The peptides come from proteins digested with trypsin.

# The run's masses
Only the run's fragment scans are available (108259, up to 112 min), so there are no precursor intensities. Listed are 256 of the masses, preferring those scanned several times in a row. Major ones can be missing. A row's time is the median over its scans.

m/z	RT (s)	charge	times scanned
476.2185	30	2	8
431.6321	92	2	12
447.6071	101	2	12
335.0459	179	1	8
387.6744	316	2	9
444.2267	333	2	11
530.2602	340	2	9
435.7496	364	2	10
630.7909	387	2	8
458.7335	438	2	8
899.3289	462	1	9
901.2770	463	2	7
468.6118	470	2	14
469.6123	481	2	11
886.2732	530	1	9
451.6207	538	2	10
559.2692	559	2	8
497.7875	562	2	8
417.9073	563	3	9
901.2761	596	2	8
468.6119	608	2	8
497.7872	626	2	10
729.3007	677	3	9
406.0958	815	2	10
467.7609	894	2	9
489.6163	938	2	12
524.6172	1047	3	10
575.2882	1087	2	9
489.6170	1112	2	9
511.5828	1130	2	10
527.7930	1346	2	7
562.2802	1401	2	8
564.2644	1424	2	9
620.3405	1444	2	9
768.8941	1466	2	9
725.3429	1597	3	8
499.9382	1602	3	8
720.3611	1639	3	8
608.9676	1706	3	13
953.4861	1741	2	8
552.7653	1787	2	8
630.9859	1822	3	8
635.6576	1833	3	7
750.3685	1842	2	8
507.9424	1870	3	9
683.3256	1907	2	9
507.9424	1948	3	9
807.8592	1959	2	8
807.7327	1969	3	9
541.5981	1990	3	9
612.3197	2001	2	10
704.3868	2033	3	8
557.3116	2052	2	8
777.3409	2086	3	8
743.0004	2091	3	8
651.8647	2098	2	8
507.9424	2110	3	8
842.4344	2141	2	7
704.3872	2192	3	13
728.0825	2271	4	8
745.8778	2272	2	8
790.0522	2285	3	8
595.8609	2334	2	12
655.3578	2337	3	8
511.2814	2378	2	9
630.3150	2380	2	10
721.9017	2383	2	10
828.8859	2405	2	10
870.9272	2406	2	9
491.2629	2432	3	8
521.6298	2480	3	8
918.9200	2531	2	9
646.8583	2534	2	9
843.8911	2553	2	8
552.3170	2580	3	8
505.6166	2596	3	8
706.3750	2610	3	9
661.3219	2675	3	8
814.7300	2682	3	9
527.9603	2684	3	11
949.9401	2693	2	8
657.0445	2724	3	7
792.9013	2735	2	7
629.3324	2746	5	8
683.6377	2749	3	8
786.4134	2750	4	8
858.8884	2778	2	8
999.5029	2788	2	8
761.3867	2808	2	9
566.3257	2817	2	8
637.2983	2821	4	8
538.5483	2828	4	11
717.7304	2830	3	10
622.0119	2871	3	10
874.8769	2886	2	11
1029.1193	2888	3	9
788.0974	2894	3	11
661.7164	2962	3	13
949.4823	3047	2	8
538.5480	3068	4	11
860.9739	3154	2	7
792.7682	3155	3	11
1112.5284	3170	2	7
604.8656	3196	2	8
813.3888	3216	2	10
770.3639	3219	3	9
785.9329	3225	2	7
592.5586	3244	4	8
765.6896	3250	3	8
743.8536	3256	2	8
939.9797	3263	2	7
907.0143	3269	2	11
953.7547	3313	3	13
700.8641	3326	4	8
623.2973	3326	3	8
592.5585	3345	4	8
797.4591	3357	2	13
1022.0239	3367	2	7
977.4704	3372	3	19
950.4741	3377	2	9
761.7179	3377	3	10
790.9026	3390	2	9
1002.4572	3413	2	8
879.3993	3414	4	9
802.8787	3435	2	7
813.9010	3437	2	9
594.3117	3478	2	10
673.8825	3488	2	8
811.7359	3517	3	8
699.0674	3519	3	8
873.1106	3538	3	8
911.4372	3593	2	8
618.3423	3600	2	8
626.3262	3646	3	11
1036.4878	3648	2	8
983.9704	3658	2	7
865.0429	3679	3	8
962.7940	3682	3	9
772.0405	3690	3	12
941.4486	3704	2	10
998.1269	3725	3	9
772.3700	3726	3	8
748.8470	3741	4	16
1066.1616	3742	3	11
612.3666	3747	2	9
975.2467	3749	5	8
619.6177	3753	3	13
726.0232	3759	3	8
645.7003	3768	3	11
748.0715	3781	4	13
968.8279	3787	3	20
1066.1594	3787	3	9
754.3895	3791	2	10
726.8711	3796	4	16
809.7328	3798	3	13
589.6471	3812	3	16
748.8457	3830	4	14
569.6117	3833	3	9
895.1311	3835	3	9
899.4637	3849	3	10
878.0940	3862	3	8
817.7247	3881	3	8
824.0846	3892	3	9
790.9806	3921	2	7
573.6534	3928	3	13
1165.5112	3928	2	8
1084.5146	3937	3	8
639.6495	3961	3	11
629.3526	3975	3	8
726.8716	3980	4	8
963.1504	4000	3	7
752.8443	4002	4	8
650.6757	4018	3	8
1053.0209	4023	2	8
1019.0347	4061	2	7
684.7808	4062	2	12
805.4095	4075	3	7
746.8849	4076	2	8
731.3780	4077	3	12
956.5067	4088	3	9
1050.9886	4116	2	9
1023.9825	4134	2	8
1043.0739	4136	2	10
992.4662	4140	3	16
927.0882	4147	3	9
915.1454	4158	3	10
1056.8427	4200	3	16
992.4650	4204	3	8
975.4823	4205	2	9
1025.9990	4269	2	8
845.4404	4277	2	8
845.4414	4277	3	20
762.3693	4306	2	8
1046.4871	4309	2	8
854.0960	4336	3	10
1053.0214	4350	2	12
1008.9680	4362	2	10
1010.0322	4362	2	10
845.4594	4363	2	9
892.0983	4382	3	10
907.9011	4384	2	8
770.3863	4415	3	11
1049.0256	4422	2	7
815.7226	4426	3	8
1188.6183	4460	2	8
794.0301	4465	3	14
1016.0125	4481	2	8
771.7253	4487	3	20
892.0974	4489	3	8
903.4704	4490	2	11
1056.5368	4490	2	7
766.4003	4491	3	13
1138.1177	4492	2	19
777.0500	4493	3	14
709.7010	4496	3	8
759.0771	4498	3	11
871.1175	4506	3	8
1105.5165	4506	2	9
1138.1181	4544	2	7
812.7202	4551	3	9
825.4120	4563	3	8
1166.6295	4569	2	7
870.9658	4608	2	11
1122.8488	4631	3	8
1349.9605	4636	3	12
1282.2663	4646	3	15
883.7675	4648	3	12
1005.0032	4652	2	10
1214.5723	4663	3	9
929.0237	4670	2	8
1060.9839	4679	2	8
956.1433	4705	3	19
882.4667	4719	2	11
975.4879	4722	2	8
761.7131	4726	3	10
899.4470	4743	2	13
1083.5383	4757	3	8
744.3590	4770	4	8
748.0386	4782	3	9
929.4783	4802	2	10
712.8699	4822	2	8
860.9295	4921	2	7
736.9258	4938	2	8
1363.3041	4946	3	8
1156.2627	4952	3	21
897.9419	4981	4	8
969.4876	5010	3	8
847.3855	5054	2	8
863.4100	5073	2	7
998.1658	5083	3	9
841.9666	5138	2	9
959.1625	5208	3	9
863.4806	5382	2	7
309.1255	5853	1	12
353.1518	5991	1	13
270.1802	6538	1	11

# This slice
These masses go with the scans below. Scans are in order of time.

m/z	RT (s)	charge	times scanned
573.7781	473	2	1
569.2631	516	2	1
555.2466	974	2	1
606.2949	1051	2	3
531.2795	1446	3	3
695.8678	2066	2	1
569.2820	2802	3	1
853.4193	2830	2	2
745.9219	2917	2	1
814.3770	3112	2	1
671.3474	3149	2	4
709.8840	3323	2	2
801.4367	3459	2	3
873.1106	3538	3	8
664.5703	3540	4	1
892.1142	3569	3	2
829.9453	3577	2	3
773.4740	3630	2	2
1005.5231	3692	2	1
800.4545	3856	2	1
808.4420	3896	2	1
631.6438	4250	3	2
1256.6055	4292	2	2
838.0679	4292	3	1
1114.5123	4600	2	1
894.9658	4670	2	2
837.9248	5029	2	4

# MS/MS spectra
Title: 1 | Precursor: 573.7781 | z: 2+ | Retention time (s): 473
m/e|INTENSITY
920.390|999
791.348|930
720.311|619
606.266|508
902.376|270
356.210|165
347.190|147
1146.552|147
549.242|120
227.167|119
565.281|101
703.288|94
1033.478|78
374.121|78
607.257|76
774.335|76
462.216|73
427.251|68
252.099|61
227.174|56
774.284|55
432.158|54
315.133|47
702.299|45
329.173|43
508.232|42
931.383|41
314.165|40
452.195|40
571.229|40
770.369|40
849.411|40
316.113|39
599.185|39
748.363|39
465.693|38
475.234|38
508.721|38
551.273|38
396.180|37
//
Shortlist:
- LLEANGSDEAK, confident
Matched peaks: 920.390 is y9, 791.348 is y8, 720.311 is y7, 606.266 is y6, 902.376 is y9-18, 356.210 is b3, 347.190 is y3, 1146.552 is parent, 549.242 is y5, 703.288 is y7-17, 1033.478 is y10, 462.216 is y4, 427.251 is b4, 227.174 is b2, 702.299 is y7-18, 508.232 is y10-18^2, 316.113 is internal DEA, 508.721 is y10-17^2, 396.180 is y8^2

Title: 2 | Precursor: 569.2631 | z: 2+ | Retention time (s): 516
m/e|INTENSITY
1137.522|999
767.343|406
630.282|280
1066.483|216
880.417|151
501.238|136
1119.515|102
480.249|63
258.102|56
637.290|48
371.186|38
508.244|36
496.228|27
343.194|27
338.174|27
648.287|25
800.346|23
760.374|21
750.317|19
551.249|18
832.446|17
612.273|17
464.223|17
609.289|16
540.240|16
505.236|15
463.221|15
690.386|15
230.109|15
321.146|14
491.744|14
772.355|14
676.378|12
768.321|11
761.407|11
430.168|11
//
Shortlist:
- AGELHEYYR, confident
Matched peaks: 1137.522 is parent, 767.343 is y5, 630.282 is y4, 1066.483 is y8, 880.417 is y6, 501.238 is y3, 480.249 is a5, 258.102 is b3, 637.290 is b6, 371.186 is b4, 508.244 is b5, 496.228 is y7-18^2, 343.194 is a4, 338.174 is y2, 800.346 is b7, 750.317 is y5-17, 612.273 is y4-18, 609.289 is a6, 505.236 is y7^2, 230.109 is a3, 321.146 is y2-17, 772.355 is a7, 430.168 is internal HEY

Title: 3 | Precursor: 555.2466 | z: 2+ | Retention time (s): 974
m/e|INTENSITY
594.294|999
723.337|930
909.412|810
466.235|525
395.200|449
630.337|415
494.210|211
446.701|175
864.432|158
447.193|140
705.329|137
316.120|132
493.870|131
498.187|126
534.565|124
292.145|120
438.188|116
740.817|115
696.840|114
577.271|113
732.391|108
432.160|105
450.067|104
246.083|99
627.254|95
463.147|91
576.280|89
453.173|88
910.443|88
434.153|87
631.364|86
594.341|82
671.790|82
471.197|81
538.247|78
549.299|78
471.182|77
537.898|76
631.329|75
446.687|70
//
Shortlist:
- EAWEQAGYR, confident
Matched peaks: 594.294 is y5, 723.337 is y6, 909.412 is y7, 466.235 is y4, 395.200 is y3, 446.701 is y7-17^2, 705.329 is y6-18, 577.271 is y5-17

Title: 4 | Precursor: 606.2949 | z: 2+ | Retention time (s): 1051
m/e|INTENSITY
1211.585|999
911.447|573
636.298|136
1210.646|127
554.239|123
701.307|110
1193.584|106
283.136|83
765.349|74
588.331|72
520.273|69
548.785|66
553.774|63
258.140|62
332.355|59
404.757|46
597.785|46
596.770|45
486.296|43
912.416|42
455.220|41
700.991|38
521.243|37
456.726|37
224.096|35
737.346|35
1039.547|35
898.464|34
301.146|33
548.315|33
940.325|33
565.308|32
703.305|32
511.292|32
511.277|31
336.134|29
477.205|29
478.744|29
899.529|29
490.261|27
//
Shortlist:
- DGKPLFYDEK, confident
Matched peaks: 1211.585 is parent, 911.447 is y7, 636.298 is internal PLFYD, 554.239 is y4, 701.307 is y5, 283.136 is b3-18, 520.273 is y8^2, 548.785 is y9^2, 258.140 is y2-18, 597.785 is parent-17^2, 1039.547 is y8, 301.146 is b3, 511.292 is b5, 511.277 is y8-18^2

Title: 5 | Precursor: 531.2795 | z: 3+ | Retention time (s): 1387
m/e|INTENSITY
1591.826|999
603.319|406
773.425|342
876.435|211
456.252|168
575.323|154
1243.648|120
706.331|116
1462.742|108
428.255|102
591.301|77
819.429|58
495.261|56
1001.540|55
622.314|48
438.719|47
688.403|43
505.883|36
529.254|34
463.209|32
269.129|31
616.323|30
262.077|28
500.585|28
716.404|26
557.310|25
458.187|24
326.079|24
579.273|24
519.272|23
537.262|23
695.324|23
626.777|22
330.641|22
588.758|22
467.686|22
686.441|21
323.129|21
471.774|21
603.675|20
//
Shortlist:
- RAVEFLGLDKDNSK, confident
Matched peaks: 1591.826 is parent, 603.319 is b5, 773.425 is b7, 876.435 is y8, 456.252 is b4, 575.323 is a5, 706.331 is y6, 428.255 is a4, 591.301 is y5, 495.261 is y9^2, 1001.540 is b9, 438.719 is y8^2, 688.403 is a6, 463.209 is y4, 716.404 is b6

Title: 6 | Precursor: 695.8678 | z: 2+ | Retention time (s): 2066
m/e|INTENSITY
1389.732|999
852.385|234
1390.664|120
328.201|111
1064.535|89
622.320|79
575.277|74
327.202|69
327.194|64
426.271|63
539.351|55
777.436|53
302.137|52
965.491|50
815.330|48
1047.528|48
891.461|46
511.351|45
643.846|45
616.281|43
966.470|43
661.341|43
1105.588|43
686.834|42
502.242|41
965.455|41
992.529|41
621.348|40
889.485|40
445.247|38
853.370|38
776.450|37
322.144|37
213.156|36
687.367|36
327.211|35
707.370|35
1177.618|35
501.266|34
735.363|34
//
Shortlist:
- NVLVINC[Carbamidomethyl]GSSSLK, fairly confident
Matched peaks: 852.385 is y8, 1064.535 is y10, 327.202 is b3, 426.271 is b4, 539.351 is b5, 965.455 is y9, 1177.618 is y11

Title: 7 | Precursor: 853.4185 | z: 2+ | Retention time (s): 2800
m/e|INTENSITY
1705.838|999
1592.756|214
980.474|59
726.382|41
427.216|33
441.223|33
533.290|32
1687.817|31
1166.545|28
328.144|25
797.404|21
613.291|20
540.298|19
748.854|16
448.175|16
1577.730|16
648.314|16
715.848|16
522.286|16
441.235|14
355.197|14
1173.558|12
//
Shortlist:
- IPETVWNAFDKEEK, confident
Matched peaks: 1705.838 is parent, 1592.756 is y13, 980.474 is y8, 726.382 is b6, 427.216 is internal PETV, 533.290 is y4, 1166.545 is y9, 540.298 is b5, 648.314 is y5, 715.848 is b12^2, 522.286 is b5-18, 441.235 is b4, 1173.558 is b10

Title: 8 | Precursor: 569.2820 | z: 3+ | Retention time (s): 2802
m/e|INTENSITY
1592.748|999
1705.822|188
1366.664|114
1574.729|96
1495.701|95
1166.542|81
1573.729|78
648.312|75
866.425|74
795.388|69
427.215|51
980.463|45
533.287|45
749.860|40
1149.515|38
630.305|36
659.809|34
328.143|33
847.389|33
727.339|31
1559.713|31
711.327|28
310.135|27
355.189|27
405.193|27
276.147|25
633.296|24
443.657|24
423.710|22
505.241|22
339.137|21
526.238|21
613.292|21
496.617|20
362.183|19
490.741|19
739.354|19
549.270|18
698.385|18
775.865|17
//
The same neutral mass as scan 7, at another charge and at about the same time. Recurring here: that scan's y4, y5, y8, y9 and y13.
Shortlist:
- IPETVWNAFDKEEK, confident
Matched peaks: 1592.748 is y13, 1366.664 is y11, 1574.729 is y13-18, 1495.701 is y12, 1166.542 is y9, 648.312 is y5, 866.425 is y7, 795.388 is y6, 427.215 is internal PETV, 980.463 is y8, 533.287 is y4, 1149.515 is y9-17, 630.305 is y5-18, 727.339 is internal PETVWN, 1559.713 is b13, 405.193 is y3, 633.296 is y10^2, 613.292 is internal PETVW, 490.741 is y8^2, 739.354 is y12-18^2

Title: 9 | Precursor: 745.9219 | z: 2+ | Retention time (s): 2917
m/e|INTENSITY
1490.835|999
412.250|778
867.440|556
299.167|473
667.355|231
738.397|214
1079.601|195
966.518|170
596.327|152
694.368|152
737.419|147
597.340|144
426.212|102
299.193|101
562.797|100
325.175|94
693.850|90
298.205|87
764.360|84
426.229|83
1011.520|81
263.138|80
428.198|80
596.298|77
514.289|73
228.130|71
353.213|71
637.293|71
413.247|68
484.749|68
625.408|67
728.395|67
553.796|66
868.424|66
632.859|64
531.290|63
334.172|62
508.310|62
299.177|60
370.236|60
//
Shortlist:
- NLAIIVEAAAVNHR, confident
Matched peaks: 1490.835 is parent, 412.250 is b4, 867.440 is y8, 299.167 is b3, 667.355 is y6, 738.397 is y7, 1079.601 is y10, 966.518 is y9, 596.327 is y5, 737.419 is parent-17^2, 426.229 is y3, 228.130 is b2, 531.290 is y10-18^2, 508.310 is b5-17

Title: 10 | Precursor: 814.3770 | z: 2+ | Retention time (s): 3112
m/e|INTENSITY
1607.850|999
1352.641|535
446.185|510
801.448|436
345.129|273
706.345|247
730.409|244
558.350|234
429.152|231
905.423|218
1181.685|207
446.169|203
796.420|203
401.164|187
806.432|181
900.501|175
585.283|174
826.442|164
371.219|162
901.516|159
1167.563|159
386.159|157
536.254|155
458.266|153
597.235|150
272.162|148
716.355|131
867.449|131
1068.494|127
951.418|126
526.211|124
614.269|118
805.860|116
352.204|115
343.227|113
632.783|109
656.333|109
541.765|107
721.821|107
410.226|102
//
Shortlist:
- TVAVSGNEFYVNAAEG, leaning
Matched peaks: 1352.641 is b13, 905.423 is b9, 1167.563 is b11, 458.266 is b5, 272.162 is b3, 1068.494 is b10, 805.860 is parent-17^2

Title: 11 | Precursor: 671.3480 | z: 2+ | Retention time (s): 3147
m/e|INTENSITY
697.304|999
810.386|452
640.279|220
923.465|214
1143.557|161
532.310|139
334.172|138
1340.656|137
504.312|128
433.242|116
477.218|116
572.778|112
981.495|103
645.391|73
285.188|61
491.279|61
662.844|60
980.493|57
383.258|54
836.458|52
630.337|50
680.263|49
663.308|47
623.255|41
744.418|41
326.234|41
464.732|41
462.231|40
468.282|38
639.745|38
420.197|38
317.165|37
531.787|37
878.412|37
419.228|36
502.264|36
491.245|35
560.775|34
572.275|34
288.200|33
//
Shortlist:
- VVYGLIGYGGMGR, confident
Matched peaks: 697.304 is y7, 810.386 is y8, 640.279 is y6, 923.465 is y9, 1143.557 is y11, 532.310 is b5, 334.172 is internal YGL, 504.312 is a5, 433.242 is internal VYGL, 477.218 is y5, 645.391 is b6, 662.844 is parent-17^2, 980.493 is y10, 680.263 is y7-17, 623.255 is y6-17, 462.231 is y9^2, 420.197 is y4, 419.228 is b4, 572.275 is y11^2

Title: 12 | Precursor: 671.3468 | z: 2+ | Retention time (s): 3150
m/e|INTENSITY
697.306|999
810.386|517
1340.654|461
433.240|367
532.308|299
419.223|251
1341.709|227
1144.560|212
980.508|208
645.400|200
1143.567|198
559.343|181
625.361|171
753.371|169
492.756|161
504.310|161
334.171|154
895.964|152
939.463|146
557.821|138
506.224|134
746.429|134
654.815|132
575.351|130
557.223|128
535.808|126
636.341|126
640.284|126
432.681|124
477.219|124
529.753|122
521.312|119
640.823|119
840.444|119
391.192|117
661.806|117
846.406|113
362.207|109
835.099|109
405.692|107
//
Same precursor as scan 11 and at about the same time. The peaks in common include that scan's b5, b6, y5, y6, y7, y8, y10 and y11.
Shortlist:
- VVYGLIGYGGMGR, confident
Matched peaks: 697.306 is y7, 810.386 is y8, 433.240 is internal VYGL, 532.308 is b5, 419.223 is b4, 980.508 is y10, 645.400 is b6, 1143.567 is y11, 640.284 is y6, 477.219 is y5, 362.207 is b3, 405.692 is y8^2

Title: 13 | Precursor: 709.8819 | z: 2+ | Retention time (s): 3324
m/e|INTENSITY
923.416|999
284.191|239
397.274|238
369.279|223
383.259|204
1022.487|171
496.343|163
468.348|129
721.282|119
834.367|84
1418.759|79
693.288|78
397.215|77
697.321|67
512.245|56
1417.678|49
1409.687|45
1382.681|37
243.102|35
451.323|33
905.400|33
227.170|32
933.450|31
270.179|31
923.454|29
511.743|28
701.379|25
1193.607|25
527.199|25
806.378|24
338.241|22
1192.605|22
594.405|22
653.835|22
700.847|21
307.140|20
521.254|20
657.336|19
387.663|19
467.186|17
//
Shortlist:
- LLGIVPEANDGHLA, fairly confident
Matched peaks: 923.416 is y9, 284.191 is b3, 397.274 is b4, 1022.487 is y10, 496.343 is b5, 468.348 is a5, 1418.759 is parent, 397.215 is y4, 697.321 is y7, 512.245 is y5, 905.400 is y9-18, 227.170 is b2, 270.179 is internal GIV, 511.743 is y10^2, 701.379 is parent-17^2, 1193.607 is y12 13C, 1192.605 is y12

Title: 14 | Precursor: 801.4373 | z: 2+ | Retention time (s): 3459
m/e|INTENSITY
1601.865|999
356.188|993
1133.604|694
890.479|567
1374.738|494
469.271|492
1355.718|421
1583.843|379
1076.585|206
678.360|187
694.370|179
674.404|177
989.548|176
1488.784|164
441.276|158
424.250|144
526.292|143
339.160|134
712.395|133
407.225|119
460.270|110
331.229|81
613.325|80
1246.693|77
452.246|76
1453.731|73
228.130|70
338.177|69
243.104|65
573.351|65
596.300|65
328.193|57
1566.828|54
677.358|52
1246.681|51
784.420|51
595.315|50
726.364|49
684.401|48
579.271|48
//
Shortlist:
- LNQIGSVSETLEAIK, confident
Matched peaks: 1601.865 is parent, 356.188 is b3, 1133.604 is y11, 890.479 is y8, 1374.738 is y13, 469.271 is b4, 1076.585 is y10, 694.370 is b7-18, 674.404 is y6, 989.548 is y9, 1488.784 is y14, 441.276 is a4, 526.292 is b5, 339.160 is b3-17, 712.395 is b7, 460.270 is y4, 331.229 is y3, 613.325 is b6, 1246.693 is y12, 452.246 is b4-17, 228.130 is b2, 338.177 is b3-18, 573.351 is y5, 596.300 is b6-17, 328.193 is a3, 595.315 is b6-18, 684.401 is a7

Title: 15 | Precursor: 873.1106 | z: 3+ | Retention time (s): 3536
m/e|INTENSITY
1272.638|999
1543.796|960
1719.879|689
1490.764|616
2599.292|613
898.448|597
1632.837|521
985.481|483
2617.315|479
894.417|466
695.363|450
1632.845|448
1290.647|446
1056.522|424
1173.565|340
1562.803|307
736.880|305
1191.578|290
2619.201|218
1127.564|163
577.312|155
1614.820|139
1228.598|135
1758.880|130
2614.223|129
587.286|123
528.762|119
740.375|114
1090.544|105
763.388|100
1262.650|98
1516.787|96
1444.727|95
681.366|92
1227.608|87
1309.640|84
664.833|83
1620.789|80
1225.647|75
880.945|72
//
Shortlist:
- KYTDETGVPVTVVTAASGTYESTLK, fairly confident
Matched peaks: 1272.638 is b12-18, 1543.796 is b15-18, 1719.879 is b17, 1490.764 is b14, 898.448 is y8, 985.481 is y9, 2617.315 is parent, 894.417 is b8, 695.363 is b13^2, 1632.845 is b16, 1290.647 is b12, 1056.522 is y10, 1173.565 is b11-18, 736.880 is b14-18^2, 1191.578 is b11, 1127.564 is y11, 577.312 is y5, 1614.820 is b16-18, 1228.598 is y12, 1758.880 is b18-18, 587.286 is b11-18^2, 528.762 is y10^2, 740.375 is y6, 1090.544 is b10, 1262.650 is a12, 1227.608 is b24-17^2, 1309.640 is y13-18

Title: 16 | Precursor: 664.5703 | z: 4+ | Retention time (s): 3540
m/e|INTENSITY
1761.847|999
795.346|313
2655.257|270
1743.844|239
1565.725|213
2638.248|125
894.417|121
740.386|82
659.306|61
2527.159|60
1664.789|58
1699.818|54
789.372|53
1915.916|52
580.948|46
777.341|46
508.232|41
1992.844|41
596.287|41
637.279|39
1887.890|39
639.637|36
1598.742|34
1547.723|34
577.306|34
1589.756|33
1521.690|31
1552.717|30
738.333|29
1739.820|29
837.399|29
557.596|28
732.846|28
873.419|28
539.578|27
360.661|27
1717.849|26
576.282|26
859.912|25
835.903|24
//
Shortlist: not identified

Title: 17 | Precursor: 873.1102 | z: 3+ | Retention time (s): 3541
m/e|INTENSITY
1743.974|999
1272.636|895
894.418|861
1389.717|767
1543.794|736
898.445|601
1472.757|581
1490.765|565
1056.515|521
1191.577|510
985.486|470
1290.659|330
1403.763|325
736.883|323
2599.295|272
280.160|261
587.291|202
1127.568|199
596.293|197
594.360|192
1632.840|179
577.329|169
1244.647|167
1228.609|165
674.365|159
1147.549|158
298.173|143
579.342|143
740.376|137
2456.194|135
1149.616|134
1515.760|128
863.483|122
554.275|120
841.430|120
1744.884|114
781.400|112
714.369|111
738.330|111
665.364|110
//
The same precursor as scan 15 and at about the same time. Recurring here: scan 15's b14, b16, y6, y8, y9, y10, y11 and y12.
Shortlist:
- KYTDETGVPVTVVTAASGTYESTLK, confident
Matched peaks: 1272.636 is b12-18, 894.418 is b8, 1389.717 is b13, 1543.794 is b15-18, 898.445 is y8, 1472.757 is b14-18, 1490.765 is b14, 1056.515 is y10, 1191.577 is b11, 985.486 is y9, 1290.659 is b12, 736.883 is b14-18^2, 280.160 is y5-18^2, 587.291 is b11-18^2, 1127.568 is y11, 596.293 is b11^2, 1632.840 is b16, 577.329 is y5, 1228.609 is y12, 298.173 is internal PVT, 740.376 is y6, 841.430 is y7, 781.400 is b15^2, 738.330 is b6

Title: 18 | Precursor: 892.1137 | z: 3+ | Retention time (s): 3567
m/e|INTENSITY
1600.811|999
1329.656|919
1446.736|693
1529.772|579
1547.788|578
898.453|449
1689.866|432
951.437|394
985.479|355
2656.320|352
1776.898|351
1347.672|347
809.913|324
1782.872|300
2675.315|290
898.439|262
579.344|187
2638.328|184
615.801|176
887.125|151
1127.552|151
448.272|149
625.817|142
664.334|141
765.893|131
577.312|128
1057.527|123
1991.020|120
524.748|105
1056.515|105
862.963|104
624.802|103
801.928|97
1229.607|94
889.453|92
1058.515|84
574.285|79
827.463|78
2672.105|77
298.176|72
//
Shortlist:
- [Carbamidomethyl]-KYTDETGVPVTVVTAASGTYESTLK, doubtful
- KYTD[Carbamidomethyl]ETGVPVTVVTAASGTYESTLK, doubtful
- KYTDE[Carbamidomethyl]TGVPVTVVTAASGTYESTLK, doubtful
- K[Carbamidomethyl]YTDETGVPVTVVTAASGTYESTLK, doubtful
Matched peaks for the first candidate: 1600.811 is b15-18, 1329.656 is b12-18, 1446.736 is b13, 1529.772 is b14-18, 1547.788 is b14, 898.453 is y8, 1689.866 is b16, 951.437 is b8, 985.479 is y9, 1776.898 is b17, 1347.672 is b12, 809.913 is b15^2, 615.801 is b11-18^2, 1127.552 is y11, 448.272 is y4, 664.334 is y13^2, 765.893 is b14-17^2, 577.312 is y5, 1057.527 is y10 13C, 524.748 is b9^2, 1056.515 is y10, 624.802 is b11^2, 574.285 is b10^2, 298.176 is internal PVT

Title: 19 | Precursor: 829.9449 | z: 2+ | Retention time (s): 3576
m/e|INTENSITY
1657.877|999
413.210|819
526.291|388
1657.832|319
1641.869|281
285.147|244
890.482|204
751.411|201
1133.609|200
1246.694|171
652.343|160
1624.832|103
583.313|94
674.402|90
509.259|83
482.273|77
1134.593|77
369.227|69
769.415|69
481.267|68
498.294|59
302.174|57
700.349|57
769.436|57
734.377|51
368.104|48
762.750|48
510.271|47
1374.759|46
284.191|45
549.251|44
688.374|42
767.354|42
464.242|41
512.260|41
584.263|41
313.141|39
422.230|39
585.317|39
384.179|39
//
Shortlist:
- [Carbamidomethyl]-LNQIGSVSETLEAIK, tentative
Matched peaks: 413.210 is b3, 526.291 is b4, 890.482 is y8, 751.411 is b7-18, 1133.609 is y11, 1246.694 is y12, 652.343 is b6-18, 583.313 is b5, 674.402 is y6, 509.259 is b4-17, 769.415 is b7, 1374.759 is y13

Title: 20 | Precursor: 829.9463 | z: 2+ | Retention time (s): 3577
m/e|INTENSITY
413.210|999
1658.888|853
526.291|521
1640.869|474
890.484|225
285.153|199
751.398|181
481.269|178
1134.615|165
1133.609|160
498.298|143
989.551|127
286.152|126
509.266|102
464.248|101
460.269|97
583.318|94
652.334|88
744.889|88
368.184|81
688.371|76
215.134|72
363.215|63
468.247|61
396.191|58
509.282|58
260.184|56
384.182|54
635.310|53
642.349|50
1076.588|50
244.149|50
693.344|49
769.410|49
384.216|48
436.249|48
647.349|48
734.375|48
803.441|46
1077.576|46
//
Relative to scan 14, the neutral mass is about 57.02 Da heavier. Shared peaks include scan 14's y4, y8, y9, y10 and y11. Moved by the same mass: that scan's b2 to 285.153, b3 to 413.210, b4 to 526.291, b5 to 583.318, b7 to 769.410.
Shortlist:
- [Carbamidomethyl]-LNQIGSVSETLEAIK, fairly confident
Matched peaks: 413.210 is b3, 1658.888 is parent, 526.291 is b4, 890.484 is y8, 285.153 is b2, 751.398 is b7-18, 1134.615 is y11 13C, 1133.609 is y11, 498.298 is a4, 989.551 is y9, 509.266 is b4-17, 460.269 is y4, 583.318 is b5, 652.334 is b6-18, 744.889 is y14^2, 396.191 is b3-17, 1076.588 is y10, 769.410 is b7, 803.441 is y7

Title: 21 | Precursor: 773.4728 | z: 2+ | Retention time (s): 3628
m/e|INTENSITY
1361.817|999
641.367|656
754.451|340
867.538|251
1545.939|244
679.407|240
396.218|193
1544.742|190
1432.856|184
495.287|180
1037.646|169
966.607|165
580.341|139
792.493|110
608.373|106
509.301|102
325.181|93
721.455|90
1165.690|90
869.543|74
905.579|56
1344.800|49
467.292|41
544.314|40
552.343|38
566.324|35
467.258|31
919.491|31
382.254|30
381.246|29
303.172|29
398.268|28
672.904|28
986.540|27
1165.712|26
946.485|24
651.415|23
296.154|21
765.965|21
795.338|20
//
Shortlist:
- IAPVQAVIIPIQQR, confident
Matched peaks: 1361.817 is y12, 641.367 is y5, 754.451 is y6, 867.538 is y7, 1545.939 is parent, 679.407 is b7, 396.218 is internal APVQ, 1432.856 is y13, 495.287 is internal PVQAV, 1037.646 is y9, 966.607 is y8, 580.341 is b6, 792.493 is b8, 608.373 is internal PVQAVI, 509.301 is b5, 905.579 is b9, 1344.800 is y12-17, 544.314 is y4, 552.343 is a6, 467.258 is internal PIQQ, 381.246 is b4, 303.172 is y2, 672.904 is y12-17^2, 1165.712 is y10, 651.415 is a7

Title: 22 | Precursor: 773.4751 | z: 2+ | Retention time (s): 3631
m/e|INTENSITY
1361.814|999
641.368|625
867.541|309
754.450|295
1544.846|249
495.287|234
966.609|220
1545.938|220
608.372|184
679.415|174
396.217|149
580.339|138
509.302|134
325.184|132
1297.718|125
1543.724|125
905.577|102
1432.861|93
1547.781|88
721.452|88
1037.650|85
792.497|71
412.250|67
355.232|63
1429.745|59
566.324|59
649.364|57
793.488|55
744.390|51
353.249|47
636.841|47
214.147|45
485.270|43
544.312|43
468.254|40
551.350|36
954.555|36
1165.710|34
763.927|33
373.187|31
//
Same precursor as scan 21 and at about the same time. Recurring here: scan 21's y5, y6, y7, y8, y9, y10, y12 and y13.
Shortlist:
- IAPVQAVIIPIQQR, confident
Matched peaks: 1361.814 is y12, 641.368 is y5, 867.541 is y7, 754.450 is y6, 495.287 is internal PVQAV, 966.609 is y8, 1545.938 is parent, 608.372 is internal PVQAVI, 679.415 is b7, 580.339 is b6, 509.302 is b5, 325.184 is internal PVQ, 905.577 is b9, 1432.861 is y13, 1037.650 is y9, 792.497 is b8, 544.312 is y4, 1165.710 is y10

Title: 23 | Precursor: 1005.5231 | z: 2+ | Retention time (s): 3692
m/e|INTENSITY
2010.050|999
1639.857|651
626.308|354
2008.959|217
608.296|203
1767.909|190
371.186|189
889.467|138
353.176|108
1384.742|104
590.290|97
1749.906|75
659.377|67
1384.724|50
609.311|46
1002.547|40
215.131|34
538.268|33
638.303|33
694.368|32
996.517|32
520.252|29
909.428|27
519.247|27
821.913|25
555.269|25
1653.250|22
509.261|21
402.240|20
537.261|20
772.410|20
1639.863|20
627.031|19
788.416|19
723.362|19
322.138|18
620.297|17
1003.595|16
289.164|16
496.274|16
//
Shortlist:
- ELQPSAPDAVITEGSLLNR, confident
Matched peaks: 626.308 is b6, 608.296 is b6-18, 1767.909 is y17, 371.186 is b3, 889.467 is y8, 353.176 is b3-18, 1384.742 is y13, 1749.906 is y17-18, 659.377 is y6, 1002.547 is y9, 996.517 is parent-18^2, 909.428 is b9, 555.269 is b5, 402.240 is y3, 537.261 is b5-18, 1639.863 is y16, 788.416 is y7, 723.362 is b7, 289.164 is y2, 496.274 is internal PDAVI

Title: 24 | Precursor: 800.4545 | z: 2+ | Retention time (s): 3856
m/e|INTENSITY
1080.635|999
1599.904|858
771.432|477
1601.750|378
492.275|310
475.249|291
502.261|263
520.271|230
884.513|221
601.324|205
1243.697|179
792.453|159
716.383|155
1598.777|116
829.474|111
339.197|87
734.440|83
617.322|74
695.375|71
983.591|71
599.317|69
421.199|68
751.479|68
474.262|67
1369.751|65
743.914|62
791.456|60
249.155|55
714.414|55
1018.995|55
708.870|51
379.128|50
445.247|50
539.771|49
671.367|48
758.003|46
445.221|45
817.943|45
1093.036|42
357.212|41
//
Shortlist: no confident match

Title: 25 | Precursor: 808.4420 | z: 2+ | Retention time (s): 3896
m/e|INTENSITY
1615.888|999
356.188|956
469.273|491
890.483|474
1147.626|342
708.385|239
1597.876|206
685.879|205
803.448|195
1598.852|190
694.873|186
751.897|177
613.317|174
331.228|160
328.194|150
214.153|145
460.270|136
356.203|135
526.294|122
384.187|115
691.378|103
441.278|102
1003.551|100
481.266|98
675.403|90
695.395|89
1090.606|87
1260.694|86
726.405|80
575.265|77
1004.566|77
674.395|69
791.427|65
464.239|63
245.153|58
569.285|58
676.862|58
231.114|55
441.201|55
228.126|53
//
Shortlist: no peptide assigned

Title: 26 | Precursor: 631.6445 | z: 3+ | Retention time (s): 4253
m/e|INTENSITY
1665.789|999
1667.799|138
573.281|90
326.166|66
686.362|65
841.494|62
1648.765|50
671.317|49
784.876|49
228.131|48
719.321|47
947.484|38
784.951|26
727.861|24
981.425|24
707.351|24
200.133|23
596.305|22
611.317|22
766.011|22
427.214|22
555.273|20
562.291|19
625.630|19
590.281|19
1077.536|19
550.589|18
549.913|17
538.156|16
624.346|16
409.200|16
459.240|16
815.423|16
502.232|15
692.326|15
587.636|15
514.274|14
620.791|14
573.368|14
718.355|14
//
Shortlist:
- NIPDLTYENFLNFHR, fairly confident
Matched peaks: 1665.789 is y13, 573.281 is y4, 326.166 is internal IPD, 686.362 is y5, 1648.765 is y13-17, 784.876 is y12^2, 228.131 is b2, 947.484 is y7, 427.214 is internal PDLT, 555.273 is y4-18, 625.630 is parent-18^3, 459.240 is y3, 718.355 is y11-18^2

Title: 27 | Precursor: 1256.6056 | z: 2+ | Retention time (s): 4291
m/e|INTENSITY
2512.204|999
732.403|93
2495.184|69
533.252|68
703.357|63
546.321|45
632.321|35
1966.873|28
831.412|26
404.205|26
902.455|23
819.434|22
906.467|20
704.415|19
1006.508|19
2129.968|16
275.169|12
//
Shortlist:
- VGIIYWSSTGNTEAMAQAVEEGAK, fairly confident
Matched peaks: 732.403 is b6, 533.252 is y5, 703.357 is y7, 546.321 is b5, 632.321 is y6, 1966.873 is y19, 831.412 is y8, 902.455 is y9, 819.434 is b7, 906.467 is b8, 275.169 is y3

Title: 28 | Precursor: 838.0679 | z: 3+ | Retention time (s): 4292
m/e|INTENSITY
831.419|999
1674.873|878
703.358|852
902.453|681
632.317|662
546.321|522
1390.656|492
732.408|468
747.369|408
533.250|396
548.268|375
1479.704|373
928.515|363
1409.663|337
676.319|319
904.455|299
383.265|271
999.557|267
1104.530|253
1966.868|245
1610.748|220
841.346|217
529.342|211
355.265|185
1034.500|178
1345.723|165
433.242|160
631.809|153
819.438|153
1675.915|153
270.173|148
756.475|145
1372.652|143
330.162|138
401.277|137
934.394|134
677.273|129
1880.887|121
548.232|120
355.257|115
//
The same neutral mass as scan 27, in a different charge state and at about the same time. Shared peaks include scan 27's b6, b7, y5, y6, y7, y8, y9 and y19.
Shortlist:
- VGIIYWSSTGNTEAMAQAVEEGAK, fairly confident
Matched peaks: 831.419 is y8, 703.358 is y7, 902.453 is y9, 632.317 is y6, 546.321 is b5, 1390.656 is b13-18, 732.408 is b6, 533.250 is y5, 1479.704 is b14, 383.265 is b4, 1104.530 is y11, 1966.868 is y19, 1610.748 is b15, 819.438 is b7, 1880.887 is b18

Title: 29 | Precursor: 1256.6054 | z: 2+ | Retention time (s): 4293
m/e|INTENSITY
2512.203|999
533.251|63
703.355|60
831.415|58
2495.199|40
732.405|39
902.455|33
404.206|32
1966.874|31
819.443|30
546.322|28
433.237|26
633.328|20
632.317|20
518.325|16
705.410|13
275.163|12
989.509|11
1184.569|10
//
Same precursor as scan 27 and at about the same time. The peaks in common include that scan's b6, b7, y5, y6, y7, y8, y9 and y19.
Shortlist:
- VGIIYWSSTGNTEAMAQAVEEGAK, fairly confident
Matched peaks: 533.251 is y5, 703.355 is y7, 831.415 is y8, 732.405 is b6, 902.455 is y9, 404.206 is y4, 1966.874 is y19, 819.443 is b7, 546.322 is b5, 632.317 is y6, 989.509 is b9-18

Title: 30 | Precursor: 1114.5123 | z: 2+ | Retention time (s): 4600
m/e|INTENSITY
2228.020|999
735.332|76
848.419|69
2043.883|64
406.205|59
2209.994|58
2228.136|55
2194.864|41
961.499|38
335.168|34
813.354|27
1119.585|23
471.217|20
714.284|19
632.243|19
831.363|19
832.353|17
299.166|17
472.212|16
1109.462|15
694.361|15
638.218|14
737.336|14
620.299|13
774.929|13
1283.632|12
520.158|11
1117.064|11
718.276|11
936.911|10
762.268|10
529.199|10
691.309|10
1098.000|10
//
Shortlist:
- AINGDC[Carbamidomethyl]TVDYSALIDDVAMGK, confident
Matched peaks: 2228.020 is parent, 735.332 is y7, 848.419 is y8, 2043.883 is y19, 406.205 is y4, 961.499 is y9, 335.168 is y3, 813.354 is b8-18, 1119.585 is y11, 471.217 is b5, 714.284 is b7-18, 831.363 is b8, 299.166 is b3, 1109.462 is b10, 620.299 is y6, 936.911 is y17^2

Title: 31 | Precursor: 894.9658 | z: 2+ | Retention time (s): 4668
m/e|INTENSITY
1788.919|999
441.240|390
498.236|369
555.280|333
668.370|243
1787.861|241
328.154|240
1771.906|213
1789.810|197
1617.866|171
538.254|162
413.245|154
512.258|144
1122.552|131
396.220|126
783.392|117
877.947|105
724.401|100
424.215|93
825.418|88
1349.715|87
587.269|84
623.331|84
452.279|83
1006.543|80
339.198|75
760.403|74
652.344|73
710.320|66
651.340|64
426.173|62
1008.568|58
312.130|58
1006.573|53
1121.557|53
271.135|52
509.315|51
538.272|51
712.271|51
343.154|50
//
Shortlist:
- GNVGINLDPANLIMYGK, confident
Matched peaks: 1788.919 is parent, 441.240 is b5, 498.236 is y4, 555.280 is b6, 668.370 is b7, 328.154 is b4, 1617.866 is y15, 538.254 is b6-17, 413.245 is a5, 396.220 is internal PANL, 783.392 is b8, 724.401 is y6, 424.215 is b5-17, 1006.543 is y9, 651.340 is b7-17, 1121.557 is y10, 271.135 is b3

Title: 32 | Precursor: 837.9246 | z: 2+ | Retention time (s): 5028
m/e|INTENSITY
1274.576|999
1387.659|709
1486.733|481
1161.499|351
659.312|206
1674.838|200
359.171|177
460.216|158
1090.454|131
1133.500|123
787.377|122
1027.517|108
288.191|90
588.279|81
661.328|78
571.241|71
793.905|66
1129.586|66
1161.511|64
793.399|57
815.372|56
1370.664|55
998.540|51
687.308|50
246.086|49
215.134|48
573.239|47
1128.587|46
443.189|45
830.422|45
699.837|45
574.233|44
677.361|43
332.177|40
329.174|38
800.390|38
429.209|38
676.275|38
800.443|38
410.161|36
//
Shortlist:
- NMITGAAQMDGAILVVA, confident
Matched peaks: 1274.576 is b13, 1387.659 is b14, 1486.733 is b15, 1161.499 is b12, 659.312 is b7, 1674.838 is parent, 359.171 is b3, 460.216 is b4, 1090.454 is b11, 1133.500 is a12, 787.377 is b8, 288.191 is y3, 588.279 is b6, 571.241 is b6-17, 1370.664 is b14-17, 998.540 is y10-18, 246.086 is b2, 443.189 is b4-17

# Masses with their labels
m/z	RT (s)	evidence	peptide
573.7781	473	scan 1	LLEANGSDEAK
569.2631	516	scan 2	AGELHEYYR
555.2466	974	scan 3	EAWEQAGYR
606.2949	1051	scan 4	DGKPLFYDEK
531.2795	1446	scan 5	RAVEFLGLDKDNSK
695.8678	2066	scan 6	NVLVINC[Carbamidomethyl]GSSSLK
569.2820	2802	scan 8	IPETVWNAFDKEEK
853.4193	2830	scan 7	IPETVWNAFDKEEK
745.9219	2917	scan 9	NLAIIVEAAAVNHR
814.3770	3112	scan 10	TVAVSGNEFYVNAAEG (uncertain)
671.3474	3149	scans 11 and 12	VVYGLIGYGGMGR
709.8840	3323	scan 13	LLGIVPEANDGHLA
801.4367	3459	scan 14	LNQIGSVSETLEAIK
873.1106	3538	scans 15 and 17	KYTDETGVPVTVVTAASGTYESTLK
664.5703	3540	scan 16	unassigned
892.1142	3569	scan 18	[Carbamidomethyl]-KYTDETGVPVTVVTAASGTYESTLK (only a guess)
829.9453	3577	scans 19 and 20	[Carbamidomethyl]-LNQIGSVSETLEAIK
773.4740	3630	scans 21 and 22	IAPVQAVIIPIQQR
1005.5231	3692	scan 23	ELQPSAPDAVITEGSLLNR
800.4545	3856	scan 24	unassigned
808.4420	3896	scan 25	unassigned
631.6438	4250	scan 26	NIPDLTYENFLNFHR
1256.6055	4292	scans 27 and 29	VGIIYWSSTGNTEAMAQAVEEGAK
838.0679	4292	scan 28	VGIIYWSSTGNTEAMAQAVEEGAK
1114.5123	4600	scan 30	AINGDC[Carbamidomethyl]TVDYSALIDDVAMGK
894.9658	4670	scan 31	GNVGINLDPANLIMYGK
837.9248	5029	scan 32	NMITGAAQMDGAILVVA